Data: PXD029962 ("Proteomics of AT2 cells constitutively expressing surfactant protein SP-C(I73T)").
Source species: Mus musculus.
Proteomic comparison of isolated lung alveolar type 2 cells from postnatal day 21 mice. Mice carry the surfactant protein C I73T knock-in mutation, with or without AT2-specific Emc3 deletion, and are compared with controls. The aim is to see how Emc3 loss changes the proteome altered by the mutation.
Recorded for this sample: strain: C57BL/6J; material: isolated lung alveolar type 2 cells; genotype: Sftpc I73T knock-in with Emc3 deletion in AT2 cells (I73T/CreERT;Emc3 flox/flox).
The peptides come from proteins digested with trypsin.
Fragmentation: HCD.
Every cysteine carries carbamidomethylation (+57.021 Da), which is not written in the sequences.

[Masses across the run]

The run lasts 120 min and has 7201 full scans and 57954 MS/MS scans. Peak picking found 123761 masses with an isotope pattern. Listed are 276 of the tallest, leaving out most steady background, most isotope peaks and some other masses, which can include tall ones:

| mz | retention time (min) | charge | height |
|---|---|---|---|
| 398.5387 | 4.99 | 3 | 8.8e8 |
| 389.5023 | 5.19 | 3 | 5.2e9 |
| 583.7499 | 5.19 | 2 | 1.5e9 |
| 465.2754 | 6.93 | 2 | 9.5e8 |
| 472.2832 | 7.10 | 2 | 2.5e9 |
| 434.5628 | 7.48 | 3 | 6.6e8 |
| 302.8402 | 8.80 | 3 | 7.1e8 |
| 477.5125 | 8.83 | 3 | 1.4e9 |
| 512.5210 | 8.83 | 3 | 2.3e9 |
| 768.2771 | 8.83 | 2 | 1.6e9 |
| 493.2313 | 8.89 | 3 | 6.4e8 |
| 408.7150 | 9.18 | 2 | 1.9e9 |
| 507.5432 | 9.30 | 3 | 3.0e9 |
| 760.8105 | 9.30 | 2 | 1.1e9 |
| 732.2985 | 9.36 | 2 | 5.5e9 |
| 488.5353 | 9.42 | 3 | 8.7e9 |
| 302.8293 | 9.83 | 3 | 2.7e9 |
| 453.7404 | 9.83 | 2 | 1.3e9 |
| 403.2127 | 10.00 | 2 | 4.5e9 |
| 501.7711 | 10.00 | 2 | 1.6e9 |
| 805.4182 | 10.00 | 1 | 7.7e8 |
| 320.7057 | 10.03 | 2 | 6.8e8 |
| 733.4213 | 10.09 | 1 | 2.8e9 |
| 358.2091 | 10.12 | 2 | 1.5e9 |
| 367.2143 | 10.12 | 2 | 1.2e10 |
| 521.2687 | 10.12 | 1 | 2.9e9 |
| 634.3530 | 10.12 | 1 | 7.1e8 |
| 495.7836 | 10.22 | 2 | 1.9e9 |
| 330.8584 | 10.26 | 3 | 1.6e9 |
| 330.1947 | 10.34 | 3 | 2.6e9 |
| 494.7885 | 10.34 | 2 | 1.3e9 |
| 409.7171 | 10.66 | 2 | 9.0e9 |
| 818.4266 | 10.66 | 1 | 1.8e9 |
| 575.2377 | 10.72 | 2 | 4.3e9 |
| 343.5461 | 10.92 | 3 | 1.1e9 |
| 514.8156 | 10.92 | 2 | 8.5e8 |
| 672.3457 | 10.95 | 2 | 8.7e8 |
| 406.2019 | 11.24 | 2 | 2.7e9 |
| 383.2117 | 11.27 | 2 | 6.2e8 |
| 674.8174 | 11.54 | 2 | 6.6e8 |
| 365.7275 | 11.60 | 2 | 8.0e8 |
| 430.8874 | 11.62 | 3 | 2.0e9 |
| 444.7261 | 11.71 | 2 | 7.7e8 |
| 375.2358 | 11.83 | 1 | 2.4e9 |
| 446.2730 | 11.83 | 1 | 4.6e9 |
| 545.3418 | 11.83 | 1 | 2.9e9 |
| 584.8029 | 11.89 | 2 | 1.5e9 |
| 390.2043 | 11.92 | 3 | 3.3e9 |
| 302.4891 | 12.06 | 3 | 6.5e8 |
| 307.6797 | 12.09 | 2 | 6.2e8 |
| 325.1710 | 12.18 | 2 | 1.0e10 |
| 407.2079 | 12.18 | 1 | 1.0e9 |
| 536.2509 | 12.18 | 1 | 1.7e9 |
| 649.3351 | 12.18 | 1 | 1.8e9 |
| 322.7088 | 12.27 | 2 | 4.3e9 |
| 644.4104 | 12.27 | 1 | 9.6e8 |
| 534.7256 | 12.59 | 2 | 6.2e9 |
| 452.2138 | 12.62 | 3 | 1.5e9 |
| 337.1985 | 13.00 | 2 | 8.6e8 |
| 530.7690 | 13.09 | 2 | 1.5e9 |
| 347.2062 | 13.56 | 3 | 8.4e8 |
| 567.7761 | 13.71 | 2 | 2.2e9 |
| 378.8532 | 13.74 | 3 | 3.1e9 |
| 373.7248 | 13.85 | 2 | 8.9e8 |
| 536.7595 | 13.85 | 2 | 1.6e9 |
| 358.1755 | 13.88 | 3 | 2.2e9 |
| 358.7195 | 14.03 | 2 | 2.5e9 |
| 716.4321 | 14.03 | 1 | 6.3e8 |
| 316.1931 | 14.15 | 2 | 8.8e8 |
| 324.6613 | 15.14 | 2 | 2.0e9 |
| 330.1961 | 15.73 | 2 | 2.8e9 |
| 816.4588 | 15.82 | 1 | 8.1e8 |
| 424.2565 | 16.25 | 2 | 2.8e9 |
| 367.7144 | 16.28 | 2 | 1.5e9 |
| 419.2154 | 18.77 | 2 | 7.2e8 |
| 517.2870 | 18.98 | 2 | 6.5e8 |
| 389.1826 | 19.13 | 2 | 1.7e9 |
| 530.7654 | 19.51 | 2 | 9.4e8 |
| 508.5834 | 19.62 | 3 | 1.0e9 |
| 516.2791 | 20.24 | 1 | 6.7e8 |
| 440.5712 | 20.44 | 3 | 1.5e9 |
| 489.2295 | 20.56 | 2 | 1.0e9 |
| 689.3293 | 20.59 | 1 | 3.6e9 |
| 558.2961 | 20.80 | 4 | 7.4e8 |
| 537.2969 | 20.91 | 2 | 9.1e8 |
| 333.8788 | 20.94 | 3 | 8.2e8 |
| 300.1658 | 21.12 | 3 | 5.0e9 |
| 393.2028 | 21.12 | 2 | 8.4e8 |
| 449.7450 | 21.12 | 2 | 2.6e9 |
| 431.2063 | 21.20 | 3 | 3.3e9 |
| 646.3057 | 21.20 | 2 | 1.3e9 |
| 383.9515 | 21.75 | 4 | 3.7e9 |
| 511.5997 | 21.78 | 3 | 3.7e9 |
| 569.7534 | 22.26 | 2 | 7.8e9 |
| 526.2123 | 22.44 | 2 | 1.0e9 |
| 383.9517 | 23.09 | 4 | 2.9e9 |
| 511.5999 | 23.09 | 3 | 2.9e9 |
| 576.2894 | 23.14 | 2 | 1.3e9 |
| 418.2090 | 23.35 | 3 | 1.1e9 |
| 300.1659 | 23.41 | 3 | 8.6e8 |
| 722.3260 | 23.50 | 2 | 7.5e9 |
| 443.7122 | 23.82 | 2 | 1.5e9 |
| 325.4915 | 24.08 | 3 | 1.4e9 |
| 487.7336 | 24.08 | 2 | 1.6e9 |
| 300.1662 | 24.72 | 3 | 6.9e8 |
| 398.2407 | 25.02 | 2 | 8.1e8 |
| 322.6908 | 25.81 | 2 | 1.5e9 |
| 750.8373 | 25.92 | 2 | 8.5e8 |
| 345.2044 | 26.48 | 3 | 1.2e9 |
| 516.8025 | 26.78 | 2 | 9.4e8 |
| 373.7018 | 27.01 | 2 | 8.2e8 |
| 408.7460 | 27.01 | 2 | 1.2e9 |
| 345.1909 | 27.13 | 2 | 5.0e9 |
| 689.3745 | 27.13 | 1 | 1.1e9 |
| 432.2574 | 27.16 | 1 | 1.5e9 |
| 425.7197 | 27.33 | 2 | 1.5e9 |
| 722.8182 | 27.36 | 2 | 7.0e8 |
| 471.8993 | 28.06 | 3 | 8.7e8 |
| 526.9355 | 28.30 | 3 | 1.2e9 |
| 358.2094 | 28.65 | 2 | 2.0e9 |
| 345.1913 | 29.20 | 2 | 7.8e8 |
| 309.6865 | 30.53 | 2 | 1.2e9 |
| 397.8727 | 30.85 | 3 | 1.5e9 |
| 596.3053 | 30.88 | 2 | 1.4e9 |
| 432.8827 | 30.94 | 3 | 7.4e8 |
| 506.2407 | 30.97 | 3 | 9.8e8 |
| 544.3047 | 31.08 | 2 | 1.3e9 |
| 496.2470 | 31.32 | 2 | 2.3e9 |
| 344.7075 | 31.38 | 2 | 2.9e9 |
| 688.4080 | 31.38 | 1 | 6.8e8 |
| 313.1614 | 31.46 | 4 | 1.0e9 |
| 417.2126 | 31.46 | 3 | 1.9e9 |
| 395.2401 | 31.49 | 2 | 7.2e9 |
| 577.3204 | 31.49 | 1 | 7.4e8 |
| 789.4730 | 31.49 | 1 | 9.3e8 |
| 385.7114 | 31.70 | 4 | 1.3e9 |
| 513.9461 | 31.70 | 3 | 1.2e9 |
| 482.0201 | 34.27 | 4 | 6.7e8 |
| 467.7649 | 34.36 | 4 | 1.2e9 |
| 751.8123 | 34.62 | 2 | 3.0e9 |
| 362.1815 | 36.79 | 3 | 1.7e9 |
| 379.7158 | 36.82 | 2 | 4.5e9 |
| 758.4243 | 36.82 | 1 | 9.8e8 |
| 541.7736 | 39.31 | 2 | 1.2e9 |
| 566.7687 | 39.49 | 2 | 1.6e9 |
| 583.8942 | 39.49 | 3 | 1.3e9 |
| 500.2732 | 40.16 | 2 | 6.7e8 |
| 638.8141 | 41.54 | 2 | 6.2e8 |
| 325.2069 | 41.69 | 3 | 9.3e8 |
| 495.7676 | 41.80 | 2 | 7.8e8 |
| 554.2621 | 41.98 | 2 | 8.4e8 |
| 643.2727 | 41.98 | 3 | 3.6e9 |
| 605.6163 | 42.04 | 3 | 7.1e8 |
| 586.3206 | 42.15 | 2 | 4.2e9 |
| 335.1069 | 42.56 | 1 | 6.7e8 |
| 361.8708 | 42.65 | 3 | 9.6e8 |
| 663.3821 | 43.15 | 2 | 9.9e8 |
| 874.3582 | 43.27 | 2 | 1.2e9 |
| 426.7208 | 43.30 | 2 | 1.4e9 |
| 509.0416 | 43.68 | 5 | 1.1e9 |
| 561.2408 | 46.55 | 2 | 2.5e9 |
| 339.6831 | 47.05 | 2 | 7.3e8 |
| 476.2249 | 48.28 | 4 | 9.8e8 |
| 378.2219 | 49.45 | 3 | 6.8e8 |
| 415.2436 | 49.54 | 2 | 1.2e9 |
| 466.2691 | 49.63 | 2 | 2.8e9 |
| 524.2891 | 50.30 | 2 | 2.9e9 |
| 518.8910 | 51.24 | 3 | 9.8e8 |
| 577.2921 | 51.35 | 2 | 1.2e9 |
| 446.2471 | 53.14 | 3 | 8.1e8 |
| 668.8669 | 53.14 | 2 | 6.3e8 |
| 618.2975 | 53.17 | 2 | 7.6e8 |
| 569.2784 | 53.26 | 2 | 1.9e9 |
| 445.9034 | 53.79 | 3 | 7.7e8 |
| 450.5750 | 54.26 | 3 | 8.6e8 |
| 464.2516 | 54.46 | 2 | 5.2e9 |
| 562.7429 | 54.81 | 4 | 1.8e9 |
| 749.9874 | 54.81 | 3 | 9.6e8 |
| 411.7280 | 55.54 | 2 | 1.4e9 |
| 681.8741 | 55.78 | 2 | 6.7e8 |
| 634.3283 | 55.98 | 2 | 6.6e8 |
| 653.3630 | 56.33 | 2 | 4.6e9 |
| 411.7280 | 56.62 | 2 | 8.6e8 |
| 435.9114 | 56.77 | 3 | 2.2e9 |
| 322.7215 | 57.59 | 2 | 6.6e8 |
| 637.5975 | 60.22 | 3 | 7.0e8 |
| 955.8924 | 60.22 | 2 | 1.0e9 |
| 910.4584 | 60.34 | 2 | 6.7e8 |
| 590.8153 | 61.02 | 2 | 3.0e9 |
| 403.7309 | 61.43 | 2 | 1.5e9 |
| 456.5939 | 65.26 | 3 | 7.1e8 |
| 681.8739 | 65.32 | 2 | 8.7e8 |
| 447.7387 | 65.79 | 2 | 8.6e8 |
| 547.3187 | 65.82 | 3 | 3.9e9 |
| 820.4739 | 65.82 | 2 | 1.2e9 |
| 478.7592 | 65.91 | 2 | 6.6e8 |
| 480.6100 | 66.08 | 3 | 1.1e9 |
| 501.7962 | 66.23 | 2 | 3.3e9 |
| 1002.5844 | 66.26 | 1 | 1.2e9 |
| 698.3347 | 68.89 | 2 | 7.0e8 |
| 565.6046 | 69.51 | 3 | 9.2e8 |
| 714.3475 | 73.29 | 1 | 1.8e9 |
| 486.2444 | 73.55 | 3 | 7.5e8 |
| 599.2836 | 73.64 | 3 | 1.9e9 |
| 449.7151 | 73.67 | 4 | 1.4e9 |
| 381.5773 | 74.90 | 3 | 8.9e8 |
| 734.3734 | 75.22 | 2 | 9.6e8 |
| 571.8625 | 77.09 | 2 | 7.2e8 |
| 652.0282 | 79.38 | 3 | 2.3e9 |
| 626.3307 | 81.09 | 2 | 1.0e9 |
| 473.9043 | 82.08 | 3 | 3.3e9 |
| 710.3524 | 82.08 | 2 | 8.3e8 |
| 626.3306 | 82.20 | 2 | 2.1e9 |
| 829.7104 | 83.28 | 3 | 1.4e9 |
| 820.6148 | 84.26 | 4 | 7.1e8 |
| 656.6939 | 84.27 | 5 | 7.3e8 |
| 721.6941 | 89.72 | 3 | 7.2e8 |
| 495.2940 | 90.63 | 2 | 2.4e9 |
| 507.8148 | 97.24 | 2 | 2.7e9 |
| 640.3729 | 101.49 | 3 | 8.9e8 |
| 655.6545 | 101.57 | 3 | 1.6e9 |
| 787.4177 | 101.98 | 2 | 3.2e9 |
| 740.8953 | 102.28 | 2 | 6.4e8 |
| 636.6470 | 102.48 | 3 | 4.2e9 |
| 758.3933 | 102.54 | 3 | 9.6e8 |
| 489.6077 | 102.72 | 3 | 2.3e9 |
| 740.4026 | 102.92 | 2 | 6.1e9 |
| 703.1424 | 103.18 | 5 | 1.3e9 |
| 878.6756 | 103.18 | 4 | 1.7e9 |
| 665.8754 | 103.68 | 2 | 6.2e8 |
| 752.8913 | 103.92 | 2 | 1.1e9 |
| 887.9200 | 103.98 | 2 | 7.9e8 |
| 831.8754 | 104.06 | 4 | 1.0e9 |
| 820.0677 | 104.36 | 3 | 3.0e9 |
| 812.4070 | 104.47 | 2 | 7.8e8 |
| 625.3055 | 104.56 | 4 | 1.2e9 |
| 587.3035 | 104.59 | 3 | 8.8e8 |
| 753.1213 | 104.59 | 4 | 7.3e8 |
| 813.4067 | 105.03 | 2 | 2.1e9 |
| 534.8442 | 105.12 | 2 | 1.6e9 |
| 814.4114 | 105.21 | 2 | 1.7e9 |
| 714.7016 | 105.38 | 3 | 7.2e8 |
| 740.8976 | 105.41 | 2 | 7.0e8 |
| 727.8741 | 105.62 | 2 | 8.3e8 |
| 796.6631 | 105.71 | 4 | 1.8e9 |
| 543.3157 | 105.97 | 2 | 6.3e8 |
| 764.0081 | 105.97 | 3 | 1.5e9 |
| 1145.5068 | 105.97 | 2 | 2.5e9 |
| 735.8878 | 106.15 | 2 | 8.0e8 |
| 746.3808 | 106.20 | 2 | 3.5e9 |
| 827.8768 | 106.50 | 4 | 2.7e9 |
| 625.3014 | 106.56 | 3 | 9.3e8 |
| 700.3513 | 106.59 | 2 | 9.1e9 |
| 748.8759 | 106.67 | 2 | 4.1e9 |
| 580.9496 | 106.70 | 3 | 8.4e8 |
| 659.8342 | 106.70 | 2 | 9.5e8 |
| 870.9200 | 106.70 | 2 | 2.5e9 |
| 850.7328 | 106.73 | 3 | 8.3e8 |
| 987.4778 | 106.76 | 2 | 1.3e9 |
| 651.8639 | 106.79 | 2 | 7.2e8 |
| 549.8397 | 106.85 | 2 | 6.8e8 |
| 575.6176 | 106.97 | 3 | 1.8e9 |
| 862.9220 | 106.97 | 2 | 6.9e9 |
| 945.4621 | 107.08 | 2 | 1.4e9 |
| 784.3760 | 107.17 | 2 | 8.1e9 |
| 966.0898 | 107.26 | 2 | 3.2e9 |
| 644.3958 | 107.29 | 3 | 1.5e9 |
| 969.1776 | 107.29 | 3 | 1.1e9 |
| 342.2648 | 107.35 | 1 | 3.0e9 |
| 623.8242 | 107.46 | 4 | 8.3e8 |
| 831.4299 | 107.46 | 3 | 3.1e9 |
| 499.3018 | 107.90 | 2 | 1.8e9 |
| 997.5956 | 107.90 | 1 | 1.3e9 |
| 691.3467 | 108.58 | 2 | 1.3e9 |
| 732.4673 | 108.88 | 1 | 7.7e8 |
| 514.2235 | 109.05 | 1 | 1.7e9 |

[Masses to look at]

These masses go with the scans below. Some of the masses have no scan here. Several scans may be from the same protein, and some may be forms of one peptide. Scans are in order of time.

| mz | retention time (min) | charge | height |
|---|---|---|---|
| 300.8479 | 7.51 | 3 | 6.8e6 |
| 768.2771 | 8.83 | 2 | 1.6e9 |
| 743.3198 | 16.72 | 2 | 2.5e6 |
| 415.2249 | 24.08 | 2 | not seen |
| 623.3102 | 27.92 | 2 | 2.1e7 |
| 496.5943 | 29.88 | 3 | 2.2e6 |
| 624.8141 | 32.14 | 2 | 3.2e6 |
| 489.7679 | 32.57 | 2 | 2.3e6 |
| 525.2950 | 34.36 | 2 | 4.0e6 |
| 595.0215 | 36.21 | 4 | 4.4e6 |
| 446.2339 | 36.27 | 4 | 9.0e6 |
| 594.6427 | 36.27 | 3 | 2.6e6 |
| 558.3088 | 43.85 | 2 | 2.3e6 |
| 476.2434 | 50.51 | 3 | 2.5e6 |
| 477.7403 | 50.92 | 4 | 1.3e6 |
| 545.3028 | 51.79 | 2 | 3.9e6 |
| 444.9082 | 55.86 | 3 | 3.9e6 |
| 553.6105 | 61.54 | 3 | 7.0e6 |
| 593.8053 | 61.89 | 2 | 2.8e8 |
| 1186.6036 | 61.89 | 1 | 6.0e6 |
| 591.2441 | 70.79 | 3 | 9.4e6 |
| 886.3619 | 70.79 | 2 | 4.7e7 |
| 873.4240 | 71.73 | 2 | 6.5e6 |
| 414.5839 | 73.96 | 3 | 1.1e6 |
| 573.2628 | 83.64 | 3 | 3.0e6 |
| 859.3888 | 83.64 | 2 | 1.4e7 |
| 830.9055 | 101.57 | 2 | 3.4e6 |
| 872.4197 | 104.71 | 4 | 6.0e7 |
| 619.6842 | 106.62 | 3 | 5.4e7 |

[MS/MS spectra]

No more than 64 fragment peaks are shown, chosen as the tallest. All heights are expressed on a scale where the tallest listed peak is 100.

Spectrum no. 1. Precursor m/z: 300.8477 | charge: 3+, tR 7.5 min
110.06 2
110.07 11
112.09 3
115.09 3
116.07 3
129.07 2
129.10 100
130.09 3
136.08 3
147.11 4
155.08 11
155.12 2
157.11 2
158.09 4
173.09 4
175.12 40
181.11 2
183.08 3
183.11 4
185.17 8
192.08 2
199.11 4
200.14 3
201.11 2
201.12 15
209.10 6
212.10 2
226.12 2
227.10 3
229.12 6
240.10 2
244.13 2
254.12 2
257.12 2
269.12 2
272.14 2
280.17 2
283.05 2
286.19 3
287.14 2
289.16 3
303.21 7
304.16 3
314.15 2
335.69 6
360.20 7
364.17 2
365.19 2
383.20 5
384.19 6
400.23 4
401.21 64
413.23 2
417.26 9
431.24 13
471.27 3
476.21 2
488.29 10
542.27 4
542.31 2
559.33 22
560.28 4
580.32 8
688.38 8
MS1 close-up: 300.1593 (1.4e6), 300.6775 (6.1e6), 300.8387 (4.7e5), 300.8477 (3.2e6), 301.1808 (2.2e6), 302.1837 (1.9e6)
Identified fragments:
112.09,immonium R-NH3
129.10,y1-H2O
130.09,y1-NH3
147.11,y1
185.17,a2
280.17,y5(2+)
286.19,y2-NH3
303.21,y2
335.69,y6-H2O(2+)
400.23,y3-NH3
417.26,y3
471.27,y4-NH3
488.29,y4
542.31,y5-NH3
559.33,y5
688.38,y6
Best candidate: IVEAANRK - 99%
From: NADH dehydrogenase [ubiquinone] 1 alpha subcomplex assembly factor 2 (Ndufaf2, Q59J78)

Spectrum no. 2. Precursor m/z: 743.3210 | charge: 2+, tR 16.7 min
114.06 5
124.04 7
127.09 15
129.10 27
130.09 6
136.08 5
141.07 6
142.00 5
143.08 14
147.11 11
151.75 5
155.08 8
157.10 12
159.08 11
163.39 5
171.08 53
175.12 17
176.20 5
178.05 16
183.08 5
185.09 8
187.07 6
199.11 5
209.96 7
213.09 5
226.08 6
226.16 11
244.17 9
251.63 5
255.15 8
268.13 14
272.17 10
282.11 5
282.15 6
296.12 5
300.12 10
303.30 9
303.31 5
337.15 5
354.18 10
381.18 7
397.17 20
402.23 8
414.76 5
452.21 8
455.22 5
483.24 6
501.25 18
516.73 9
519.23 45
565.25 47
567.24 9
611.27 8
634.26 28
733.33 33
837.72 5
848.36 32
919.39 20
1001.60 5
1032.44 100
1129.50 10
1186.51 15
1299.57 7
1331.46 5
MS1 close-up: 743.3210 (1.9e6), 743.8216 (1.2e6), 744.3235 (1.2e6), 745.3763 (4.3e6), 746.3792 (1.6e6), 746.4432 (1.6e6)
Identified fragments:
127.09,int(GP-CO)
143.08,int(P(ox)G-CO)
155.08,int(GP)
157.10,int(P(ox)A-CO)
159.08,a2
171.08,int(P(ox)G)
175.12,y1
185.09,int(P(ox)A)
187.07,b2
255.15,y2-NH3
268.13,int(P(ox)GP)
272.17,y2
282.11,b3-H2O
282.15,int(PP(ox)A)
300.12,b3
381.18,int(P(ox)GPP(ox))
397.17,int(EP(ox)GP)
452.21,int(P(ox)GPP(ox)A)
516.73,y9(2+)
519.23,y4
565.25,y10(2+)
567.24,b6
611.27,int(PP(ox)ADVD)
634.26,y5
733.33,y6
848.36,y7
919.39,y8
1032.44,y9
1129.50,y10
1186.51,y11
1299.57,y12
Best candidate: GEP(ox)GPP(ox)ADVDSCPR - 90%
From: Collagen alpha-4(IV) chain (Col4a4, Q9QZR9)

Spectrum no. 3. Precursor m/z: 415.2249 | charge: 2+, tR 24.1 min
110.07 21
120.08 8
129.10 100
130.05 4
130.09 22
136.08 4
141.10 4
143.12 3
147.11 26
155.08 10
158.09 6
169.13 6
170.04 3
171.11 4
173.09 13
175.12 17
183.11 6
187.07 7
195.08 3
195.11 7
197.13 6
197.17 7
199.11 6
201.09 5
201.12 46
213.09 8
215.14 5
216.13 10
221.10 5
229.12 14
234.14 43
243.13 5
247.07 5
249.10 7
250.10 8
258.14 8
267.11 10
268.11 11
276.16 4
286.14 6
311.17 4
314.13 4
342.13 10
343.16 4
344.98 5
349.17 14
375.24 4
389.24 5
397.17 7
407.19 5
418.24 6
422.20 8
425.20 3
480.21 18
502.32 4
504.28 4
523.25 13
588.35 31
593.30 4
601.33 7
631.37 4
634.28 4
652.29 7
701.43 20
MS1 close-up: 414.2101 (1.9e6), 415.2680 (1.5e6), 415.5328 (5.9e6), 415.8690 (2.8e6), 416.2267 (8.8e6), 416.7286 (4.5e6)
Identified fragments:
158.09,y1-NH3
175.12,y1
201.12,a2
229.12,b2
375.24,y3
504.28,y4
601.33,y5
Best candidate: EVPESLR - 60%; DLPETVR - 30%
From: Epiplakin (Eppk1, Q8R0W0), if the peptide is right

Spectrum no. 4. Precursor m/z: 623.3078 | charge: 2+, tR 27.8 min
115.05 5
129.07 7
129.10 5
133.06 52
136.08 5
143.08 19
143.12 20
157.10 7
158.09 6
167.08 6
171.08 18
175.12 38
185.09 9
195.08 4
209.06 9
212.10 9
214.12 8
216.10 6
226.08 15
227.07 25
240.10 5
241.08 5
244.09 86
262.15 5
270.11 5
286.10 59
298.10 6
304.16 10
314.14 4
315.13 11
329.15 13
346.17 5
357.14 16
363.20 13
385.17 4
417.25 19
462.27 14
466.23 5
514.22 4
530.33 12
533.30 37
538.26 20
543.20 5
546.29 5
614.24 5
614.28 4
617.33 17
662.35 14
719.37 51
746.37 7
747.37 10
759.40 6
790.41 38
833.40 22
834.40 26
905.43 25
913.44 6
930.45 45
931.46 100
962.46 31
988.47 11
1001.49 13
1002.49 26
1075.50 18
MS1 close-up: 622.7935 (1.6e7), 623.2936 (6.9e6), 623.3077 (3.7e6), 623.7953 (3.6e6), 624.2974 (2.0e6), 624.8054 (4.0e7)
Identified fragments:
143.12,a2
158.09,y1-NH3
175.12,y1
244.09,int(GDA)
262.15,y2
286.10,int(P(ox)GD)
329.15,int(AGEA)
346.17,y3-NH3
357.14,int(P(ox)GDA)
363.20,y3
462.27,y4
533.30,y5
538.26,y11(2+)
543.20,int(P(ox)GDAGE)
662.35,y6
719.37,y7
790.41,y8
905.43,y9
962.46,y10
1075.50,y11
Best candidate: GLP(ox)GDAGEAVTSR - 90%
From: Collagen alpha-4(IV) chain (Col4a4, Q9QZR9)

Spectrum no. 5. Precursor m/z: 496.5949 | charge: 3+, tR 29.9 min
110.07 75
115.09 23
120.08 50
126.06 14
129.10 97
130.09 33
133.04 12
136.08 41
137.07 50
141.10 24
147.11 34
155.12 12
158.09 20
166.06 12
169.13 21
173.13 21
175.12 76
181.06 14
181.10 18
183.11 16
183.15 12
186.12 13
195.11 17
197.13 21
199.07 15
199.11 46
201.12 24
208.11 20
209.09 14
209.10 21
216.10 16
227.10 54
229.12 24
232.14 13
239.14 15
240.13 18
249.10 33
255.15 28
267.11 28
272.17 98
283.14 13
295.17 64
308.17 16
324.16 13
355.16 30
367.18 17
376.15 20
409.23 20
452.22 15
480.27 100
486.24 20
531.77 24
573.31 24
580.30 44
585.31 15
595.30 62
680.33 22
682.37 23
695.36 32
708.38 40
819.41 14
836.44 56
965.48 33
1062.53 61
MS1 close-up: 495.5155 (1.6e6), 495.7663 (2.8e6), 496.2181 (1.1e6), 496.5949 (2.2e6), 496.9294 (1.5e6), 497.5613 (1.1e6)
Identified fragments:
110.07,immonium H
158.09,y1-NH3
173.13,a2
175.12,y1
183.11,b2-H2O
195.11,int(PP)
199.11,int(PE-CO)
201.12,b2
209.09,int(PE-H2O)
209.10,int(AH)
216.10,int(SQ)
227.10,int(PE)
229.12,int(LD)
255.15,y2-NH3
272.17,y2
324.16,int(PPE)
355.16,int(PEQ)
409.23,y3
452.22,int(QPPE)
480.27,y4
531.77,y9(2+)
580.30,y10(2+)
595.30,y5
680.33,int(PPEQLD)
708.38,y6
819.41,y7-NH3
836.44,y7
965.48,y8
1062.53,y9
Best candidate: LSQPPEQLDAHPR - 99%
From: Partitioning defective 3 homolog (Pard3, Q99NH2)

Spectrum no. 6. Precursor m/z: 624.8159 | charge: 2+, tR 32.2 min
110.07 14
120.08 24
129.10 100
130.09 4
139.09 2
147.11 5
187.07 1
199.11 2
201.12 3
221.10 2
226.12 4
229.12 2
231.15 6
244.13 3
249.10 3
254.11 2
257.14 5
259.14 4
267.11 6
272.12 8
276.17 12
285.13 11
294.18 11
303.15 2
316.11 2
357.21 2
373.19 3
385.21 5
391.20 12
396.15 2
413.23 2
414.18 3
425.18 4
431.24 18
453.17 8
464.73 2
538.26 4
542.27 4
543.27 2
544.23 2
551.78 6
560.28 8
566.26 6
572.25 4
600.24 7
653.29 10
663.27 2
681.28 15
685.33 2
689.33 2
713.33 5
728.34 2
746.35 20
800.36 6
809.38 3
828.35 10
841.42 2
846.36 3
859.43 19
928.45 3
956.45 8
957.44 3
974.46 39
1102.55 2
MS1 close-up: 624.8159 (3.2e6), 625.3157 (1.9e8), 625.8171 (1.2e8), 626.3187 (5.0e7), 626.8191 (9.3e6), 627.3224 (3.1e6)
Identified fragments:
110.07,immonium H
120.08,immonium F
129.10,y1-H2O
130.09,y1-NH3
147.11,y1
276.17,y2-H2O
294.18,y2
542.27,y4-H2O
543.27,b4-NH3
560.28,y4
689.33,b5
809.38,b6-NH3
956.45,y7-NH3
Best candidate: KM(ox)QREHEFK - 90%
From: Uncharacterized protein C4orf54 homolog (E0CYV9)

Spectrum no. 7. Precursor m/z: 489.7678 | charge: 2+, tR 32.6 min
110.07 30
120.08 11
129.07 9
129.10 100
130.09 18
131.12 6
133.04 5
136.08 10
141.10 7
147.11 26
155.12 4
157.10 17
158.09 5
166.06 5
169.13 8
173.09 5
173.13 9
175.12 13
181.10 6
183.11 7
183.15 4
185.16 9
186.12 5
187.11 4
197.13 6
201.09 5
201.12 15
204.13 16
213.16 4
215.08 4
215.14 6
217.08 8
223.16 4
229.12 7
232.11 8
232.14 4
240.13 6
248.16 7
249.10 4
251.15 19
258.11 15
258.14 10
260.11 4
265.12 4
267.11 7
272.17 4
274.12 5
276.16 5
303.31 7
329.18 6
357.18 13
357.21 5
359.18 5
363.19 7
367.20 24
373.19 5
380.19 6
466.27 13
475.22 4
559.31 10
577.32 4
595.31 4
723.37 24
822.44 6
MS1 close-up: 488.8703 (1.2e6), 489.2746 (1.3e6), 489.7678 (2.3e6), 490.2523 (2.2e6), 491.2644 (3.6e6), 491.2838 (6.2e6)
Identified fragments:
129.07,int(GA)
129.10,a2
130.09,y1-NH3
136.08,immonium Y
147.11,y1
157.10,b2
173.09,int(AE-CO)
186.12,y2-H2O
187.11,y2-NH3
201.09,int(AE)
201.12,int(EV-CO)
204.13,y2
229.12,int(EV)
258.11,int(GAE)
357.18,int(VGAE)
367.20,y3
466.27,y4
595.31,y5
723.37,y7
822.44,y8
Best candidate: GVVGAEVYGK - 99%
From: Epiplakin (Eppk1, Q8R0W0)

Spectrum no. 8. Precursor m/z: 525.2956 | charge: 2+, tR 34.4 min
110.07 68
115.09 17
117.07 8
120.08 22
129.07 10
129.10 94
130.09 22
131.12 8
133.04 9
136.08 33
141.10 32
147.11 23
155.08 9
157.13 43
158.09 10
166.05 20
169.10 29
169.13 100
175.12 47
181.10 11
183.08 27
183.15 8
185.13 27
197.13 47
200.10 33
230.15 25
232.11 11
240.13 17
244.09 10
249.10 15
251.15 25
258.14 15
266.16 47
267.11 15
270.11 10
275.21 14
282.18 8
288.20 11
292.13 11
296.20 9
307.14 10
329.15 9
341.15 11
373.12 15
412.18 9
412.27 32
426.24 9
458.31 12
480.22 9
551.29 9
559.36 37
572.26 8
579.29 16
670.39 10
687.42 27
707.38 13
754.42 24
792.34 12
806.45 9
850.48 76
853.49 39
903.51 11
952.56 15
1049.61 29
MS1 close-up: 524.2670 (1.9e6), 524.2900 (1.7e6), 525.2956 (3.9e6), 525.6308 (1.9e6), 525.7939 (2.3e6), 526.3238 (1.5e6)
Identified fragments:
136.08,immonium Y
158.09,y1-NH3
175.12,y1
183.08,b2-NH3
200.10,b2
288.20,y2
458.31,y4
559.36,y5
670.39,y6-NH3
687.42,y6
850.48,y7
Best candidate: AQYQTAVLR - 90%
From: Coiled-coil domain containing 187 (Ccdc187, A0A2I3BPI0)

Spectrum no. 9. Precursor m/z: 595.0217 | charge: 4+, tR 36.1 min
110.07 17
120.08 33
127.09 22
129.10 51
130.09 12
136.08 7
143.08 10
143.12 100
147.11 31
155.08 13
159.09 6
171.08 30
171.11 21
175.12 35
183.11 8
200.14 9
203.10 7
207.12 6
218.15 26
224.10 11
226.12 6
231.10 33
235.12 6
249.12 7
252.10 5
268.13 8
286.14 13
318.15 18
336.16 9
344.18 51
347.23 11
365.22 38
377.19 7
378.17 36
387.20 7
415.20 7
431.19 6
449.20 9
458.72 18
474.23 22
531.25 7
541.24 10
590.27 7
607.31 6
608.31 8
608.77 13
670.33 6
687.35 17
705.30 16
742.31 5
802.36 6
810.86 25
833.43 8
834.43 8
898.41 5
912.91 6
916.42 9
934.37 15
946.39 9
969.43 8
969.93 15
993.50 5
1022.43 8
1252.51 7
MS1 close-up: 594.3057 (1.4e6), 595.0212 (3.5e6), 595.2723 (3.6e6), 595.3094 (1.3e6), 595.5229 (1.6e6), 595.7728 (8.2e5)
Identified fragments:
110.07,immonium H
120.08,immonium F
127.09,int(GP-CO)
143.08,int(P(ox)G-CO)
143.12,a2
155.08,int(GP)
171.08,int(P(ox)G)
171.11,b2
175.12,y1
207.12,int(PH-CO)
235.12,int(PH)
268.13,y7(3+)
286.14,b3
318.15,int(P(ox)GF)
344.18,y6(2+)
415.20,int(PP(ox)GF)
431.19,int(P(ox)GFP(ox))
458.72,y9(2+)
474.23,y4
590.27,int(P(ox)GPHGQ)
608.77,y12(2+)
670.33,y6-NH3
687.35,y6
810.86,y16(2+)
898.41,y9-H2O
912.91,y18(2+)
916.42,y9
969.43,y19(2+)
969.93,y19(2+) iso1
Best candidate: GLDGPP(ox)GFP(ox)GPHGQDGGDGRP(ox)GER - 35%
From: Collagen alpha-4(IV) chain (Col4a4, Q9QZR9), if the peptide is right

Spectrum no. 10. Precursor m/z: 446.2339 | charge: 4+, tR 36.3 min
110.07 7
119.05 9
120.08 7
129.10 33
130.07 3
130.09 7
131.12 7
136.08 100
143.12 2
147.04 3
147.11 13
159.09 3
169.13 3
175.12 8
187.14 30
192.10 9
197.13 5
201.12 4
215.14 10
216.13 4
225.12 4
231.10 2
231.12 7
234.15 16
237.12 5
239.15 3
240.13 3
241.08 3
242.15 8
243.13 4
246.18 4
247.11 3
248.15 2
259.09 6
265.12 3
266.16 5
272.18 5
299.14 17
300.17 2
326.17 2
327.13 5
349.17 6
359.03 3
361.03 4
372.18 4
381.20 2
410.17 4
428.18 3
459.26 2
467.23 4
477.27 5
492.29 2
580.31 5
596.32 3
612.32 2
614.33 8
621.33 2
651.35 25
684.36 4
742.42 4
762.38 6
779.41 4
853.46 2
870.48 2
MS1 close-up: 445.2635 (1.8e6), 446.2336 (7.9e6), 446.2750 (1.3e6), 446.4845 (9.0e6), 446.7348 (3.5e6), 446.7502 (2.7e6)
Identified fragments:
110.07,immonium H
129.10,y1-H2O
130.09,y1-NH3
136.08,immonium Y
147.11,y1
187.14,int(TL-CO)
197.13,int(TL-H2O)
215.14,int(TL)
216.13,y2-H2O
225.12,int(LE-H2O)
231.10,int(EE-CO)
234.15,y2
237.12,int(YT-CO)
241.08,int(EE-H2O)
243.13,int(LE)
247.11,int(YT-H2O)
259.09,int(EE)
265.12,int(YT)
266.16,int(KH)
299.14,a2
327.13,b2
349.17,y3
372.18,int(LEE)
410.17,b3-H2O
428.18,b3
459.26,y4-H2O
477.27,y4
492.29,y8(2+)
596.32,y5-H2O
612.32,y10-H2O(2+)
614.33,y5
621.33,y10(2+)
742.42,y6
853.46,y7-NH3
870.48,y7
Best candidate: YYTLEEIQKHKDSK - 99%
From: Cytochrome b5 (Cyb5a, P56395)
Looks chimeric with: LQALYER (2+), giving y1 175.12, b2 242.15, y3 467.23, y4 580.31, y5 651.35, y6 779.41

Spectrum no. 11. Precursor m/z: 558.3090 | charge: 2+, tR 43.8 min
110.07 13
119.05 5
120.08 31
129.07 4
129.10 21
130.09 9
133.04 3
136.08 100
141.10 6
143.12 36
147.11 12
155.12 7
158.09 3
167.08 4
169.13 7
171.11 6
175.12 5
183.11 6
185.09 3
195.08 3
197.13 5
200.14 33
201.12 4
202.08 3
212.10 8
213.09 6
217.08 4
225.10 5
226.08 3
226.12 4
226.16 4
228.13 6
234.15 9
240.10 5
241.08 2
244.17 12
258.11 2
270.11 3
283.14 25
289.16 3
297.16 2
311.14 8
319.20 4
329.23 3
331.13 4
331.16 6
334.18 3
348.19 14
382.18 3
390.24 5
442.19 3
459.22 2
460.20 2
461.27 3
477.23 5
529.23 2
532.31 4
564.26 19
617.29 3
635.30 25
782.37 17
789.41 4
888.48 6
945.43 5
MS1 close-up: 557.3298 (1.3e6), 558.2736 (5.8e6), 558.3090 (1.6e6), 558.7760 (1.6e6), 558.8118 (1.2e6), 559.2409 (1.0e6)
Identified fragments:
129.10,y1-H2O
130.09,y1-NH3
147.11,y1
200.14,a2
201.12,y2-NH3
228.13,b2
319.20,y3
390.24,y4
461.27,y5
532.31,y6
789.41,y8
888.48,y9
Best candidate: NIVEQAAATAK - 99%
From: Epiplakin (Eppk1, Q8R0W0)

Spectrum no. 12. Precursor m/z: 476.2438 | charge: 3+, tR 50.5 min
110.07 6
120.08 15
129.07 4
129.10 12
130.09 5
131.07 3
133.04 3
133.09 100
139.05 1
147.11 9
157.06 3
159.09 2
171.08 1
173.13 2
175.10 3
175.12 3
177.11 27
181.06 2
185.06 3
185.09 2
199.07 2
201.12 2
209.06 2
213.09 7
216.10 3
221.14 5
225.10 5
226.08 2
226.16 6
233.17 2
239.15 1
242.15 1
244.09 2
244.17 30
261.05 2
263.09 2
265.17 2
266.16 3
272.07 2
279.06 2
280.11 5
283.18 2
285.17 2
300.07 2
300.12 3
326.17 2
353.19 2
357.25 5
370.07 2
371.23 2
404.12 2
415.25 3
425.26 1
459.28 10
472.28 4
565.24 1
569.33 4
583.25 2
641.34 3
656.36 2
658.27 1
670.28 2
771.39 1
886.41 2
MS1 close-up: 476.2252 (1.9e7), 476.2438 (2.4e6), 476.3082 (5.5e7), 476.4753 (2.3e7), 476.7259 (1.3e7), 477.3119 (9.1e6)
Identified fragments:
110.07,immonium H
129.07,b2
175.12,y1
242.15,b3
425.26,y3
641.34,y5
Best candidate: AGLVGMEQSEHLR - 90%
From: Epiplakin (Eppk1, Q8R0W0)

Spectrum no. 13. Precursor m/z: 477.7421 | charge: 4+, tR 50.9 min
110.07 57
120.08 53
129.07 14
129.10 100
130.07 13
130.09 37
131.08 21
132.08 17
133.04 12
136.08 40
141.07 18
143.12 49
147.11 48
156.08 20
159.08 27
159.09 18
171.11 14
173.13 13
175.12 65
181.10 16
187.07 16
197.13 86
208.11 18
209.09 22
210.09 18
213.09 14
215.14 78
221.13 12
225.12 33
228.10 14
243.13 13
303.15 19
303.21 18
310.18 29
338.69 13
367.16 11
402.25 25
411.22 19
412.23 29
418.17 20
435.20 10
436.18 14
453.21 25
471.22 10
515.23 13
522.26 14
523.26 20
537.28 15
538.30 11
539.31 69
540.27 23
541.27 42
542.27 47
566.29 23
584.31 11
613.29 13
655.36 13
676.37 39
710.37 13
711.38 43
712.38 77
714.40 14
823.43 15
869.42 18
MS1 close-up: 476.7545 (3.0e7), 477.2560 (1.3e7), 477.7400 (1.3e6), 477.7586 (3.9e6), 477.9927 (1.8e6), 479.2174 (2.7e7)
Identified fragments:
110.07,immonium H
120.08,immonium F
175.12,y1
208.11,b2-H2O
209.09,b2-NH3
338.69,y5(2+)
367.16,b4-NH3
402.25,y3
453.21,b5-H2O
471.22,b5
539.31,y4
566.29,b6-H2O
584.31,b6
613.29,y10(2+)
676.37,y5
823.43,y6
Best candidate: QPGTSLVDADTFHHQVR - 99%
From: Emerin (Emd, O08579)

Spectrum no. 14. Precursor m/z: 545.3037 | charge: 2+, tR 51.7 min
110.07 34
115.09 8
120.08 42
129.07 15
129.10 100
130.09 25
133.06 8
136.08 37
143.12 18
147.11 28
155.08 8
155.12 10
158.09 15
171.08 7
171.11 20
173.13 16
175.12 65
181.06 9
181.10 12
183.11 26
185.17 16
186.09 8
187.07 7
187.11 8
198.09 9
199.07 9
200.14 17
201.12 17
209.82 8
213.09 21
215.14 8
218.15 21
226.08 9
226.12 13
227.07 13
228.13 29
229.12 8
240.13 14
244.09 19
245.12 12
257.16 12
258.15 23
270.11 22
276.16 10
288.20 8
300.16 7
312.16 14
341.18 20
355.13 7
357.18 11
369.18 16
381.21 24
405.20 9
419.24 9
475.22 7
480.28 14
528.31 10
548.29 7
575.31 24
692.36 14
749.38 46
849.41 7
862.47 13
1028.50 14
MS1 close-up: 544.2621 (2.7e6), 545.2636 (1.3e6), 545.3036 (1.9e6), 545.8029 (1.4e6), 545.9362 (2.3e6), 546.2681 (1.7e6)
Identified fragments:
129.07,b2
129.10,y1-H2O
130.09,y1-NH3
136.08,immonium Y
147.11,y1
200.14,a3
201.12,y2-NH3
218.15,y2
228.13,b3
270.11,int(GPD)
312.16,int(PDV)
369.18,int(GPDV)
381.21,y3
475.22,int(PDVY)
480.28,y4
692.36,y6
749.38,y7
862.47,y8
Best candidate: AGVIGPDVYAK - 99%
From: Epiplakin (Eppk1, Q8R0W0)

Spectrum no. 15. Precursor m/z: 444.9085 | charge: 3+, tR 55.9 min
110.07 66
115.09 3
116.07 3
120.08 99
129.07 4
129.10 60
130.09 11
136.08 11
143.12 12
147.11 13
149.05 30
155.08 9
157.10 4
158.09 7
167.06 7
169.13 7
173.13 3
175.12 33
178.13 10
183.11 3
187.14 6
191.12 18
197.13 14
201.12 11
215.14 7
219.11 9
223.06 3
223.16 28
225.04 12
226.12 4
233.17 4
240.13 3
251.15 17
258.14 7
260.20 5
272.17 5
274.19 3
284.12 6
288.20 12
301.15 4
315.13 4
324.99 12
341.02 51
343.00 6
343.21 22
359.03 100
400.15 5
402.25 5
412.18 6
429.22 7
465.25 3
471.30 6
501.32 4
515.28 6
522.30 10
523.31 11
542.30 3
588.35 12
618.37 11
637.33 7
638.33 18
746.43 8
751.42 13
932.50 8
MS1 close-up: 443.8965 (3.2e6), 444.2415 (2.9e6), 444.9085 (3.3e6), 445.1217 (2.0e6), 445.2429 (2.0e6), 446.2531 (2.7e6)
Identified fragments:
120.08,immonium F
129.10,a2
157.10,b2
158.09,y1-NH3
175.12,y1
284.12,int(PGE)
315.13,int(GEQ)
343.21,y3
412.18,int(PGEQ)
471.30,y4
515.28,y9(2+)
618.37,y5
746.43,y6
932.50,y8
Best candidate: GVFPGEQFKPAR - 99%
From: 1-acyl-sn-glycerol-3-phosphate acyltransferase gamma (Agpat3, Q9D517)

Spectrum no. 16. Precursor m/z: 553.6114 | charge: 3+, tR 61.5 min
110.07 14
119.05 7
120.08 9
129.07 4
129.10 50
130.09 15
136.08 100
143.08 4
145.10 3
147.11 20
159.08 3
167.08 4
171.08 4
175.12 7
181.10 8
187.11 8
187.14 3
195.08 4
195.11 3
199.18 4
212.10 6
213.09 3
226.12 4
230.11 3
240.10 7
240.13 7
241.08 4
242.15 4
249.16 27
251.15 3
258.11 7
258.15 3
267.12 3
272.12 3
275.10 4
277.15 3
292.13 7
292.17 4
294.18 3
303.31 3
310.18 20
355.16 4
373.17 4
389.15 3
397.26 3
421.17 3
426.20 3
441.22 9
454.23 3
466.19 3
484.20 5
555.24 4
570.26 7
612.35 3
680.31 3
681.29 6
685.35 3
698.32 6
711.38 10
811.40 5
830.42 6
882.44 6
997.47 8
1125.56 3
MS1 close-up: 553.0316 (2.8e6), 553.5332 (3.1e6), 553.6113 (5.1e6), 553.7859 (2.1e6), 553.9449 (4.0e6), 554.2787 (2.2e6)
Identified fragments:
129.10,y1-H2O
130.09,y1-NH3
136.08,immonium Y
147.11,y1
230.11,int(QE-CO)
240.10,int(QE-H2O)
240.13,int(EK-H2O)
242.15,int(LQ)
249.16,a2
258.11,int(QE)
258.15,int(EK)
277.15,b2
292.13,int(YQ)
292.17,y2-H2O
310.18,y2
355.16,int(EKD-H2O)
373.17,int(EKD)
389.15,int(QEM)
421.17,int(YQE)
441.22,y3
570.26,y4
680.31,y5-H2O
681.29,y5-NH3
698.32,y5
811.40,y6
882.44,y7
997.47,y8
1125.56,y9
Best candidate: LYQEKDALQEMYK - 99%
From: 1-acyl-sn-glycerol-3-phosphate acyltransferase gamma (Agpat3, Q9D517)

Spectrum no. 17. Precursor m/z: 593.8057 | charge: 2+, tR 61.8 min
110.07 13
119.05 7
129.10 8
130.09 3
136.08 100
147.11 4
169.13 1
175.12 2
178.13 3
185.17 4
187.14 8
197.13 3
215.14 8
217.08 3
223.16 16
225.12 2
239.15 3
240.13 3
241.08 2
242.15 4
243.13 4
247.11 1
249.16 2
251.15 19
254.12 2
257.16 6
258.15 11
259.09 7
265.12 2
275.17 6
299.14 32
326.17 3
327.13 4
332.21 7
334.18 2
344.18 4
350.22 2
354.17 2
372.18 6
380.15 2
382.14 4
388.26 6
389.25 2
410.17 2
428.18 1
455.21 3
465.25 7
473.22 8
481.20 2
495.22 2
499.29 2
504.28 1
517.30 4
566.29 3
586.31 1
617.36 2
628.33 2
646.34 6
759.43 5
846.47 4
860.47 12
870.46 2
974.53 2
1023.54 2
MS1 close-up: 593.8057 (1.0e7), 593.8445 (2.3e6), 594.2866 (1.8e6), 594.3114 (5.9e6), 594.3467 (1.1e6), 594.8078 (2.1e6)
Relative to scan 10, the neutral mass is about 595.31 Da lighter. Shared peaks include scan 10's b2, b3 and y1. Moved by the same mass: that scan's y7 to 275.17 (y2 here).
Identified fragments:
129.10,y1-H2O
130.09,y1-NH3
136.08,immonium Y
147.11,y1
187.14,int(TL-CO)
197.13,int(TL-H2O)
215.14,int(TL)
225.12,int(LE-H2O)
241.08,int(EE-H2O)
242.15,int(IQ)
243.13,int(LE)
247.11,int(YT-H2O)
257.16,y2-H2O
258.15,y2-NH3
259.09,int(EE)
265.12,int(YT)
275.17,y2
299.14,a2
326.17,int(TLE-H2O)
327.13,b2
344.18,int(TLE)
354.17,int(LEE-H2O)
372.18,int(LEE)
388.26,y3
410.17,b3-H2O
428.18,b3
473.22,int(TLEE)
499.29,y4-H2O
517.30,y4
628.33,y5-H2O
646.34,y5
759.43,y6
860.47,y7
1023.54,y8
Best candidate: YYTLEEIQK - 99%
From: Cytochrome b5 (Cyb5a, P56395)
Looks chimeric with: VLQTQLDTLR (2+), giving y1 175.12, y3 389.25, y4 504.28, y5 617.36, y7 846.47, y8 974.53

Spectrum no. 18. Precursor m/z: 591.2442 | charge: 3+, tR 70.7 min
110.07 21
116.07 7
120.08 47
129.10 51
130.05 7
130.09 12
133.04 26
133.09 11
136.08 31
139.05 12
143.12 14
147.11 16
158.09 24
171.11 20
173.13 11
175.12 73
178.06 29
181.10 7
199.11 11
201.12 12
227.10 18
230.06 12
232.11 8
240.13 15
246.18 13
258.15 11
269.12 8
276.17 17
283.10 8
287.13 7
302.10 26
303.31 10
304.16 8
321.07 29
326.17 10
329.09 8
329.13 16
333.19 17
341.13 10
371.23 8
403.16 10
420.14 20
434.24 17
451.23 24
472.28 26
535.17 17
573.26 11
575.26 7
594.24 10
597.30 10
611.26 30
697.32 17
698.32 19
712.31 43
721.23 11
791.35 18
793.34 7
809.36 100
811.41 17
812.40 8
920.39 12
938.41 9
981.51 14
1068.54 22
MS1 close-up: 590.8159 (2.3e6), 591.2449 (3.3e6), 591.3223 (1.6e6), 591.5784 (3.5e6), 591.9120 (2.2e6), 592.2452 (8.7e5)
Identified fragments:
120.08,immonium F
133.04,a1
143.12,int(GL-CO)
158.09,y1-NH3
171.11,int(GL)
175.12,y1
181.10,int(PT-H2O)
199.11,int(PT)
227.10,int(EP)
287.13,y2-NH3
302.10,int(DEG)
304.16,y2
321.07,b2
420.14,b3
451.23,y3
535.17,b4
594.24,y4-NH3
611.26,y4
712.31,y5
721.23,b6
791.35,y6-H2O
809.36,y6
920.39,y7-H2O
938.41,y7
Best candidate: CCVDEGLEPTCFER - 99%
From: Dimethylaniline monooxygenase [N-oxide-forming] 2 (Fmo2, Q8K2I3)

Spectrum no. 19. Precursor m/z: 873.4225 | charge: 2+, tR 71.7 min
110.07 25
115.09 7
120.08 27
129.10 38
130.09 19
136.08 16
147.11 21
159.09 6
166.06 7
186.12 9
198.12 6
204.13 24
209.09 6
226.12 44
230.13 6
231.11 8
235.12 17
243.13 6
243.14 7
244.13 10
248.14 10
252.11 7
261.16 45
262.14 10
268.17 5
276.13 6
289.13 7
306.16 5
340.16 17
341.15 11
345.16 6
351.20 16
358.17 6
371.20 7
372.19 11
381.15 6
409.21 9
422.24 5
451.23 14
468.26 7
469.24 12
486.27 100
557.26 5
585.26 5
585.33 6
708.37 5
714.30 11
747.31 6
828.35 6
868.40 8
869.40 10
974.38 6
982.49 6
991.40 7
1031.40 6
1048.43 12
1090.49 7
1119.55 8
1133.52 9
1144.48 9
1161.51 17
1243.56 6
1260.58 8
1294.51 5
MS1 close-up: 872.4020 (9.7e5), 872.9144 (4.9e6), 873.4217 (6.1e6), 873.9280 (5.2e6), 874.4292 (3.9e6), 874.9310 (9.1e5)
Identified fragments:
110.07,immonium H
120.08,immonium F
129.10,y1-H2O
130.09,y1-NH3
136.08,immonium Y
147.11,y1
159.09,immonium W
198.12,int(PQ-CO)
226.12,int(PQ)
243.14,y2-H2O
244.13,y2-NH3
252.11,int(NH)
261.16,y2
306.16,a2
340.16,int(PQN)
371.20,y3-H2O
372.19,y3-NH3
381.15,int(NHE)
468.26,y4-H2O
469.24,y4-NH3
486.27,y4
557.26,a4
585.26,b4
585.33,y5
714.30,b5
974.38,b7-NH3
991.40,b7
1031.40,b8-NH3
1048.43,b8
1133.52,a9
1144.48,b9-NH3
1161.51,b9
1243.56,b10-NH3
1260.58,b10
Best candidate: WFNHENYGLVPQNK - 99%
From: Dimethylaniline monooxygenase [N-oxide-forming] 2 (Fmo2, Q8K2I3)

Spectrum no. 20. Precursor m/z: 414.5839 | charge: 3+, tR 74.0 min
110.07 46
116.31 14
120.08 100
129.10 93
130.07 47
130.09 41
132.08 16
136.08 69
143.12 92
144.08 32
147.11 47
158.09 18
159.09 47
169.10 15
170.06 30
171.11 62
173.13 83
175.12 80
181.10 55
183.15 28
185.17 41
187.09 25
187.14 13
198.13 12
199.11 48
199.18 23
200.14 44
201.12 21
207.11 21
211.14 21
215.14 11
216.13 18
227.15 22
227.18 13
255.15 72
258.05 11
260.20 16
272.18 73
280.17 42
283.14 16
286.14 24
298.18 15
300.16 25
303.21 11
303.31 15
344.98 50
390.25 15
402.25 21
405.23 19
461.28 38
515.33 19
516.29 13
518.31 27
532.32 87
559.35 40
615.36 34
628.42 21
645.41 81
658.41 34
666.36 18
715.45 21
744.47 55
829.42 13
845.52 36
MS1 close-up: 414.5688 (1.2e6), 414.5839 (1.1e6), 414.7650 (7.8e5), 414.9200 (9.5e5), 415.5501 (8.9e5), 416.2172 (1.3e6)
Identified fragments:
158.09,y1-NH3
159.09,immonium W
175.12,y1
272.18,a2
280.17,int(PTV-H2O)
298.18,int(PTV)
303.21,y2
390.25,y3
461.28,y4
532.32,y5
645.41,y6
744.47,y7
845.52,y8
Best candidate: WLPTVIAASKR - 99%
From: Ubiquitin-like modifier-activating enzyme ATG7 (Atg7, Q9D906)

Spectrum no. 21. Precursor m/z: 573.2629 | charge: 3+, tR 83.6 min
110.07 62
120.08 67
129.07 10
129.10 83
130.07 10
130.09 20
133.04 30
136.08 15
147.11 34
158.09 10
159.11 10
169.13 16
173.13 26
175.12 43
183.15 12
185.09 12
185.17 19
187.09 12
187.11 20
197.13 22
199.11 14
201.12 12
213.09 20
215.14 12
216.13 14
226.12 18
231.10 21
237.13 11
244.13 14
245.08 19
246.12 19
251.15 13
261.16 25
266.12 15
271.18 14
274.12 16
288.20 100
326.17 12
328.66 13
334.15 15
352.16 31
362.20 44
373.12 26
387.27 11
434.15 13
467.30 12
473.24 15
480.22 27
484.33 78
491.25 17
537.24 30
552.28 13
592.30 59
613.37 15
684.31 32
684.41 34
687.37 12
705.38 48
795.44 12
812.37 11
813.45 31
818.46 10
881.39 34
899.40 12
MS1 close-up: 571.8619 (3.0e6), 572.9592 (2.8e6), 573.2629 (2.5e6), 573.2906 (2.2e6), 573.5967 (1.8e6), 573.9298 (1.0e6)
Identified fragments:
133.04,immonium C(cam)
158.09,y1-NH3
175.12,y1
246.12,a2
271.18,y2-NH3
274.12,b2
288.20,y2
326.17,int(EPV)
373.12,int(CPD)
387.27,y3
434.15,b3
467.30,y4-NH3
484.33,y4
613.37,y5
684.41,y6
795.44,y7-H2O
813.45,y7
Best candidate: SWCPDCVEAEPVIR - 99%
From: Thioredoxin domain-containing protein 17 (Txndc17, Q9CQM5)
Looks chimeric with: DVHQGFQSLLTETNK (3+), giving y1 147.11, y2 261.16, b3 352.16, y3 362.20, b4 480.22, y4 491.25, b5 537.24, y5 592.30, b6 684.31, y6 705.38, b7 812.37, y7 818.46, b8 899.40

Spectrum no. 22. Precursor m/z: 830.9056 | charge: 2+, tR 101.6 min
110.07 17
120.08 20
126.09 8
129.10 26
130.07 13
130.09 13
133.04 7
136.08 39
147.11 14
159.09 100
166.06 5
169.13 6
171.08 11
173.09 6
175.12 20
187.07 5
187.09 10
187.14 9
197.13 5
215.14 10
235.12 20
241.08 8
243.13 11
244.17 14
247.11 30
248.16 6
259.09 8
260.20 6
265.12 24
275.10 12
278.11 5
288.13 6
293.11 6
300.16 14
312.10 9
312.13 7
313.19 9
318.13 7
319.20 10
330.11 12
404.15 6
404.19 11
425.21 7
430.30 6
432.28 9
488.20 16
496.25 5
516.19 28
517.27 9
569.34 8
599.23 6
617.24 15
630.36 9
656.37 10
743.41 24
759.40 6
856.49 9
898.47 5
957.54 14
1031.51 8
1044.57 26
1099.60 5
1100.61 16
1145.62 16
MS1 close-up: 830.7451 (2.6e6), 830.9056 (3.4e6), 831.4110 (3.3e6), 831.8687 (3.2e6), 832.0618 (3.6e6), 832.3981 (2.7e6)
Identified fragments:
110.07,immonium H
129.10,y1-H2O
130.09,y1-NH3
147.11,y1
159.09,immonium W
171.08,a2
173.09,int(AT)
187.14,int(TI-CO)
197.13,int(TI-H2O)
215.14,int(TI)
248.16,y2
288.13,int(WT)
312.10,b3-H2O
312.13,int(SSH)
318.13,int(MW)
319.20,y3
330.11,b3
425.21,int(ISSH)
432.28,y4
488.20,a4
516.19,b4
569.34,y5
599.23,b5-H2O
617.24,b5
656.37,y6
743.41,y7
856.49,y8
957.54,y9
1044.57,y10
1145.62,y11
Best candidate: (pyro)-QSMWTSTISSHLATK - 99%
From: Dihydropteridine reductase (Qdpr, Q8BVI4)

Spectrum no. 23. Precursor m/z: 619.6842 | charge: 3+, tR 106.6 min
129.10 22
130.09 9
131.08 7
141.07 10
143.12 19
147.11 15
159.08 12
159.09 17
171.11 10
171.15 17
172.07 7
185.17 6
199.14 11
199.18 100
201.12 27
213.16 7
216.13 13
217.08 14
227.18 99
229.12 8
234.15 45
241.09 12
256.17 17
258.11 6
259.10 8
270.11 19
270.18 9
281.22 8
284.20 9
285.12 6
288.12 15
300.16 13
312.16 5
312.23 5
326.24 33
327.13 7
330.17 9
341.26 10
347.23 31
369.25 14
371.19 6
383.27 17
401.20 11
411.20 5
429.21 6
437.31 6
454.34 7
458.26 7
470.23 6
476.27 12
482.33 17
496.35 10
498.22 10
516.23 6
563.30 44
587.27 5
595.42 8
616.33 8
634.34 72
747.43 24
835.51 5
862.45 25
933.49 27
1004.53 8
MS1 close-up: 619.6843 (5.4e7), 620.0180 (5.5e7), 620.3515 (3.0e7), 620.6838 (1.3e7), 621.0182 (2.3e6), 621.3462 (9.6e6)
Identified fragments:
129.10,y1-H2O
130.09,y1-NH3
131.08,int(SA-CO)
141.07,int(SA-H2O)
143.12,int(GI-CO)
147.11,y1
159.08,int(SA)
171.11,int(GI)
171.15,int(VV-CO)
172.07,int(GN)
185.17,int(LV-CO)
199.14,int(VV)
199.18,a2
201.12,int(LS)
213.16,int(LV)
216.13,y2-H2O
217.08,int(SE)
227.18,b2
229.12,int(DI)
234.15,y2
241.09,int(GNS-H2O)
256.17,int(VVG)
258.11,int(AAD)
259.10,int(GNS)
270.11,int(ASE-H2O)
270.18,int(VGI)
288.12,int(ASE)
300.16,int(ADI)
312.16,int(SEL-H2O)
312.23,int(LVV)
326.24,b3
330.17,int(SEL)
347.23,y3
369.25,int(LVVG)
371.19,int(AADI)
401.20,int(IASE)
454.34,a5
458.26,y4-H2O
476.27,y4
482.33,b5
563.30,y5
595.42,b6
616.33,y6-H2O
634.34,y6
747.43,y7
835.51,b9-H2O
862.45,y8
933.49,y9
1004.53,y10
Best candidate: ILVVGIGNSAADIASELSK - 99%
From: Dimethylaniline monooxygenase [N-oxide-forming] 2 (Fmo2, Q8K2I3)

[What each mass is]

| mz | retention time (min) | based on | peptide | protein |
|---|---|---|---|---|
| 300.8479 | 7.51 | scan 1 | IVEAANRK | Ndufaf2 |
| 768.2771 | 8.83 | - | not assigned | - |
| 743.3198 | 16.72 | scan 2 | GEP(ox)GPP(ox)ADVDSCPR | Col4a4 |
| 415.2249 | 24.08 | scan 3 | EVPESLR (uncertain) | Eppk1, if the peptide is right |
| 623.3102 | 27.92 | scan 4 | GLP(ox)GDAGEAVTSR | Col4a4 |
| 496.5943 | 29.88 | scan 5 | LSQPPEQLDAHPR | Pard3 |
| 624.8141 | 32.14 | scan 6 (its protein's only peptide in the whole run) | KM(ox)QREHEFK | Uncharacterized protein C4orf54 homolog (E0CYV9) (rests on one peptide) |
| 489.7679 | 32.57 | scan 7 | GVVGAEVYGK | Eppk1 |
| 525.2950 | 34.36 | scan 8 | AQYQTAVLR | Ccdc187 |
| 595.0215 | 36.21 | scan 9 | GLDGPP(ox)GFP(ox)GPHGQDGGDGRP(ox)GER (only a guess) | Col4a4, if the peptide is right |
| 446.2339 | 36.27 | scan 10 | YYTLEEIQKHKDSK | Cyb5a |
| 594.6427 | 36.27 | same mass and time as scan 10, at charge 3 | YYTLEEIQKHKDSK | Cyb5a |
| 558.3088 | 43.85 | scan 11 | NIVEQAAATAK | Eppk1 |
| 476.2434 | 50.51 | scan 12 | AGLVGMEQSEHLR | Eppk1 |
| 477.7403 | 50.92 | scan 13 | QPGTSLVDADTFHHQVR | Emd |
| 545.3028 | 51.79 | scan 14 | AGVIGPDVYAK | Eppk1 |
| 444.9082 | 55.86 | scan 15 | GVFPGEQFKPAR | Agpat3 |
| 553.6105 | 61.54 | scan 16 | LYQEKDALQEMYK | Agpat3 |
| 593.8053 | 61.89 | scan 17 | YYTLEEIQK | Cyb5a |
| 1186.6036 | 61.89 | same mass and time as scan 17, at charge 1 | YYTLEEIQK | Cyb5a |
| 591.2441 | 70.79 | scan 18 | CCVDEGLEPTCFER | Fmo2 |
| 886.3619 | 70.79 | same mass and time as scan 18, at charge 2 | CCVDEGLEPTCFER | Fmo2 |
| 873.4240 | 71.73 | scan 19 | WFNHENYGLVPQNK | Fmo2 |
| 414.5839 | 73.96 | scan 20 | WLPTVIAASKR | Atg7 |
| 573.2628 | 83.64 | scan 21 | SWCPDCVEAEPVIR | Txndc17 |
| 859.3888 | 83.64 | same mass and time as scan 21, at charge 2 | SWCPDCVEAEPVIR | Txndc17 |
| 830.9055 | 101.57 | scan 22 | (pyro)-QSMWTSTISSHLATK | Qdpr |
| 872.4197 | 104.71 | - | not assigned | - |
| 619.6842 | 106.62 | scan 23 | ILVVGIGNSAADIASELSK | Fmo2 |

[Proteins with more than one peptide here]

- Scans 2 and 4: 2 peptides of Collagen alpha-4(IV) chain (Col4a4, Q9QZR9). These scans cover residues 949-961 and 1356-1369 of its 1682 residues. Scan 9 may belong here too.
- Scans 7, 11, 12 and 14: 4 peptides of Epiplakin (Eppk1, Q8R0W0). These scans cover residues 555-565, 678-688, 999-1008 and 1314-1326 of its 6548 residues. Scan 3 may belong here too.
- Scans 10 and 17: 2 peptides of Cytochrome b5 (Cyb5a, P56395). These scans cover residues 11-24 of its 134 residues.
- Scans 15 and 16: 2 peptides of 1-acyl-sn-glycerol-3-phosphate acyltransferase gamma (Agpat3, Q9D517). These scans cover residues 277-289 and 292-303 of its 376 residues.
- Scans 18, 19 and 23: 3 peptides of Dimethylaniline monooxygenase [N-oxide-forming] 2 (Fmo2, Q8K2I3). These scans cover residues 20-33, 187-205 and 263-276 of its 535 residues.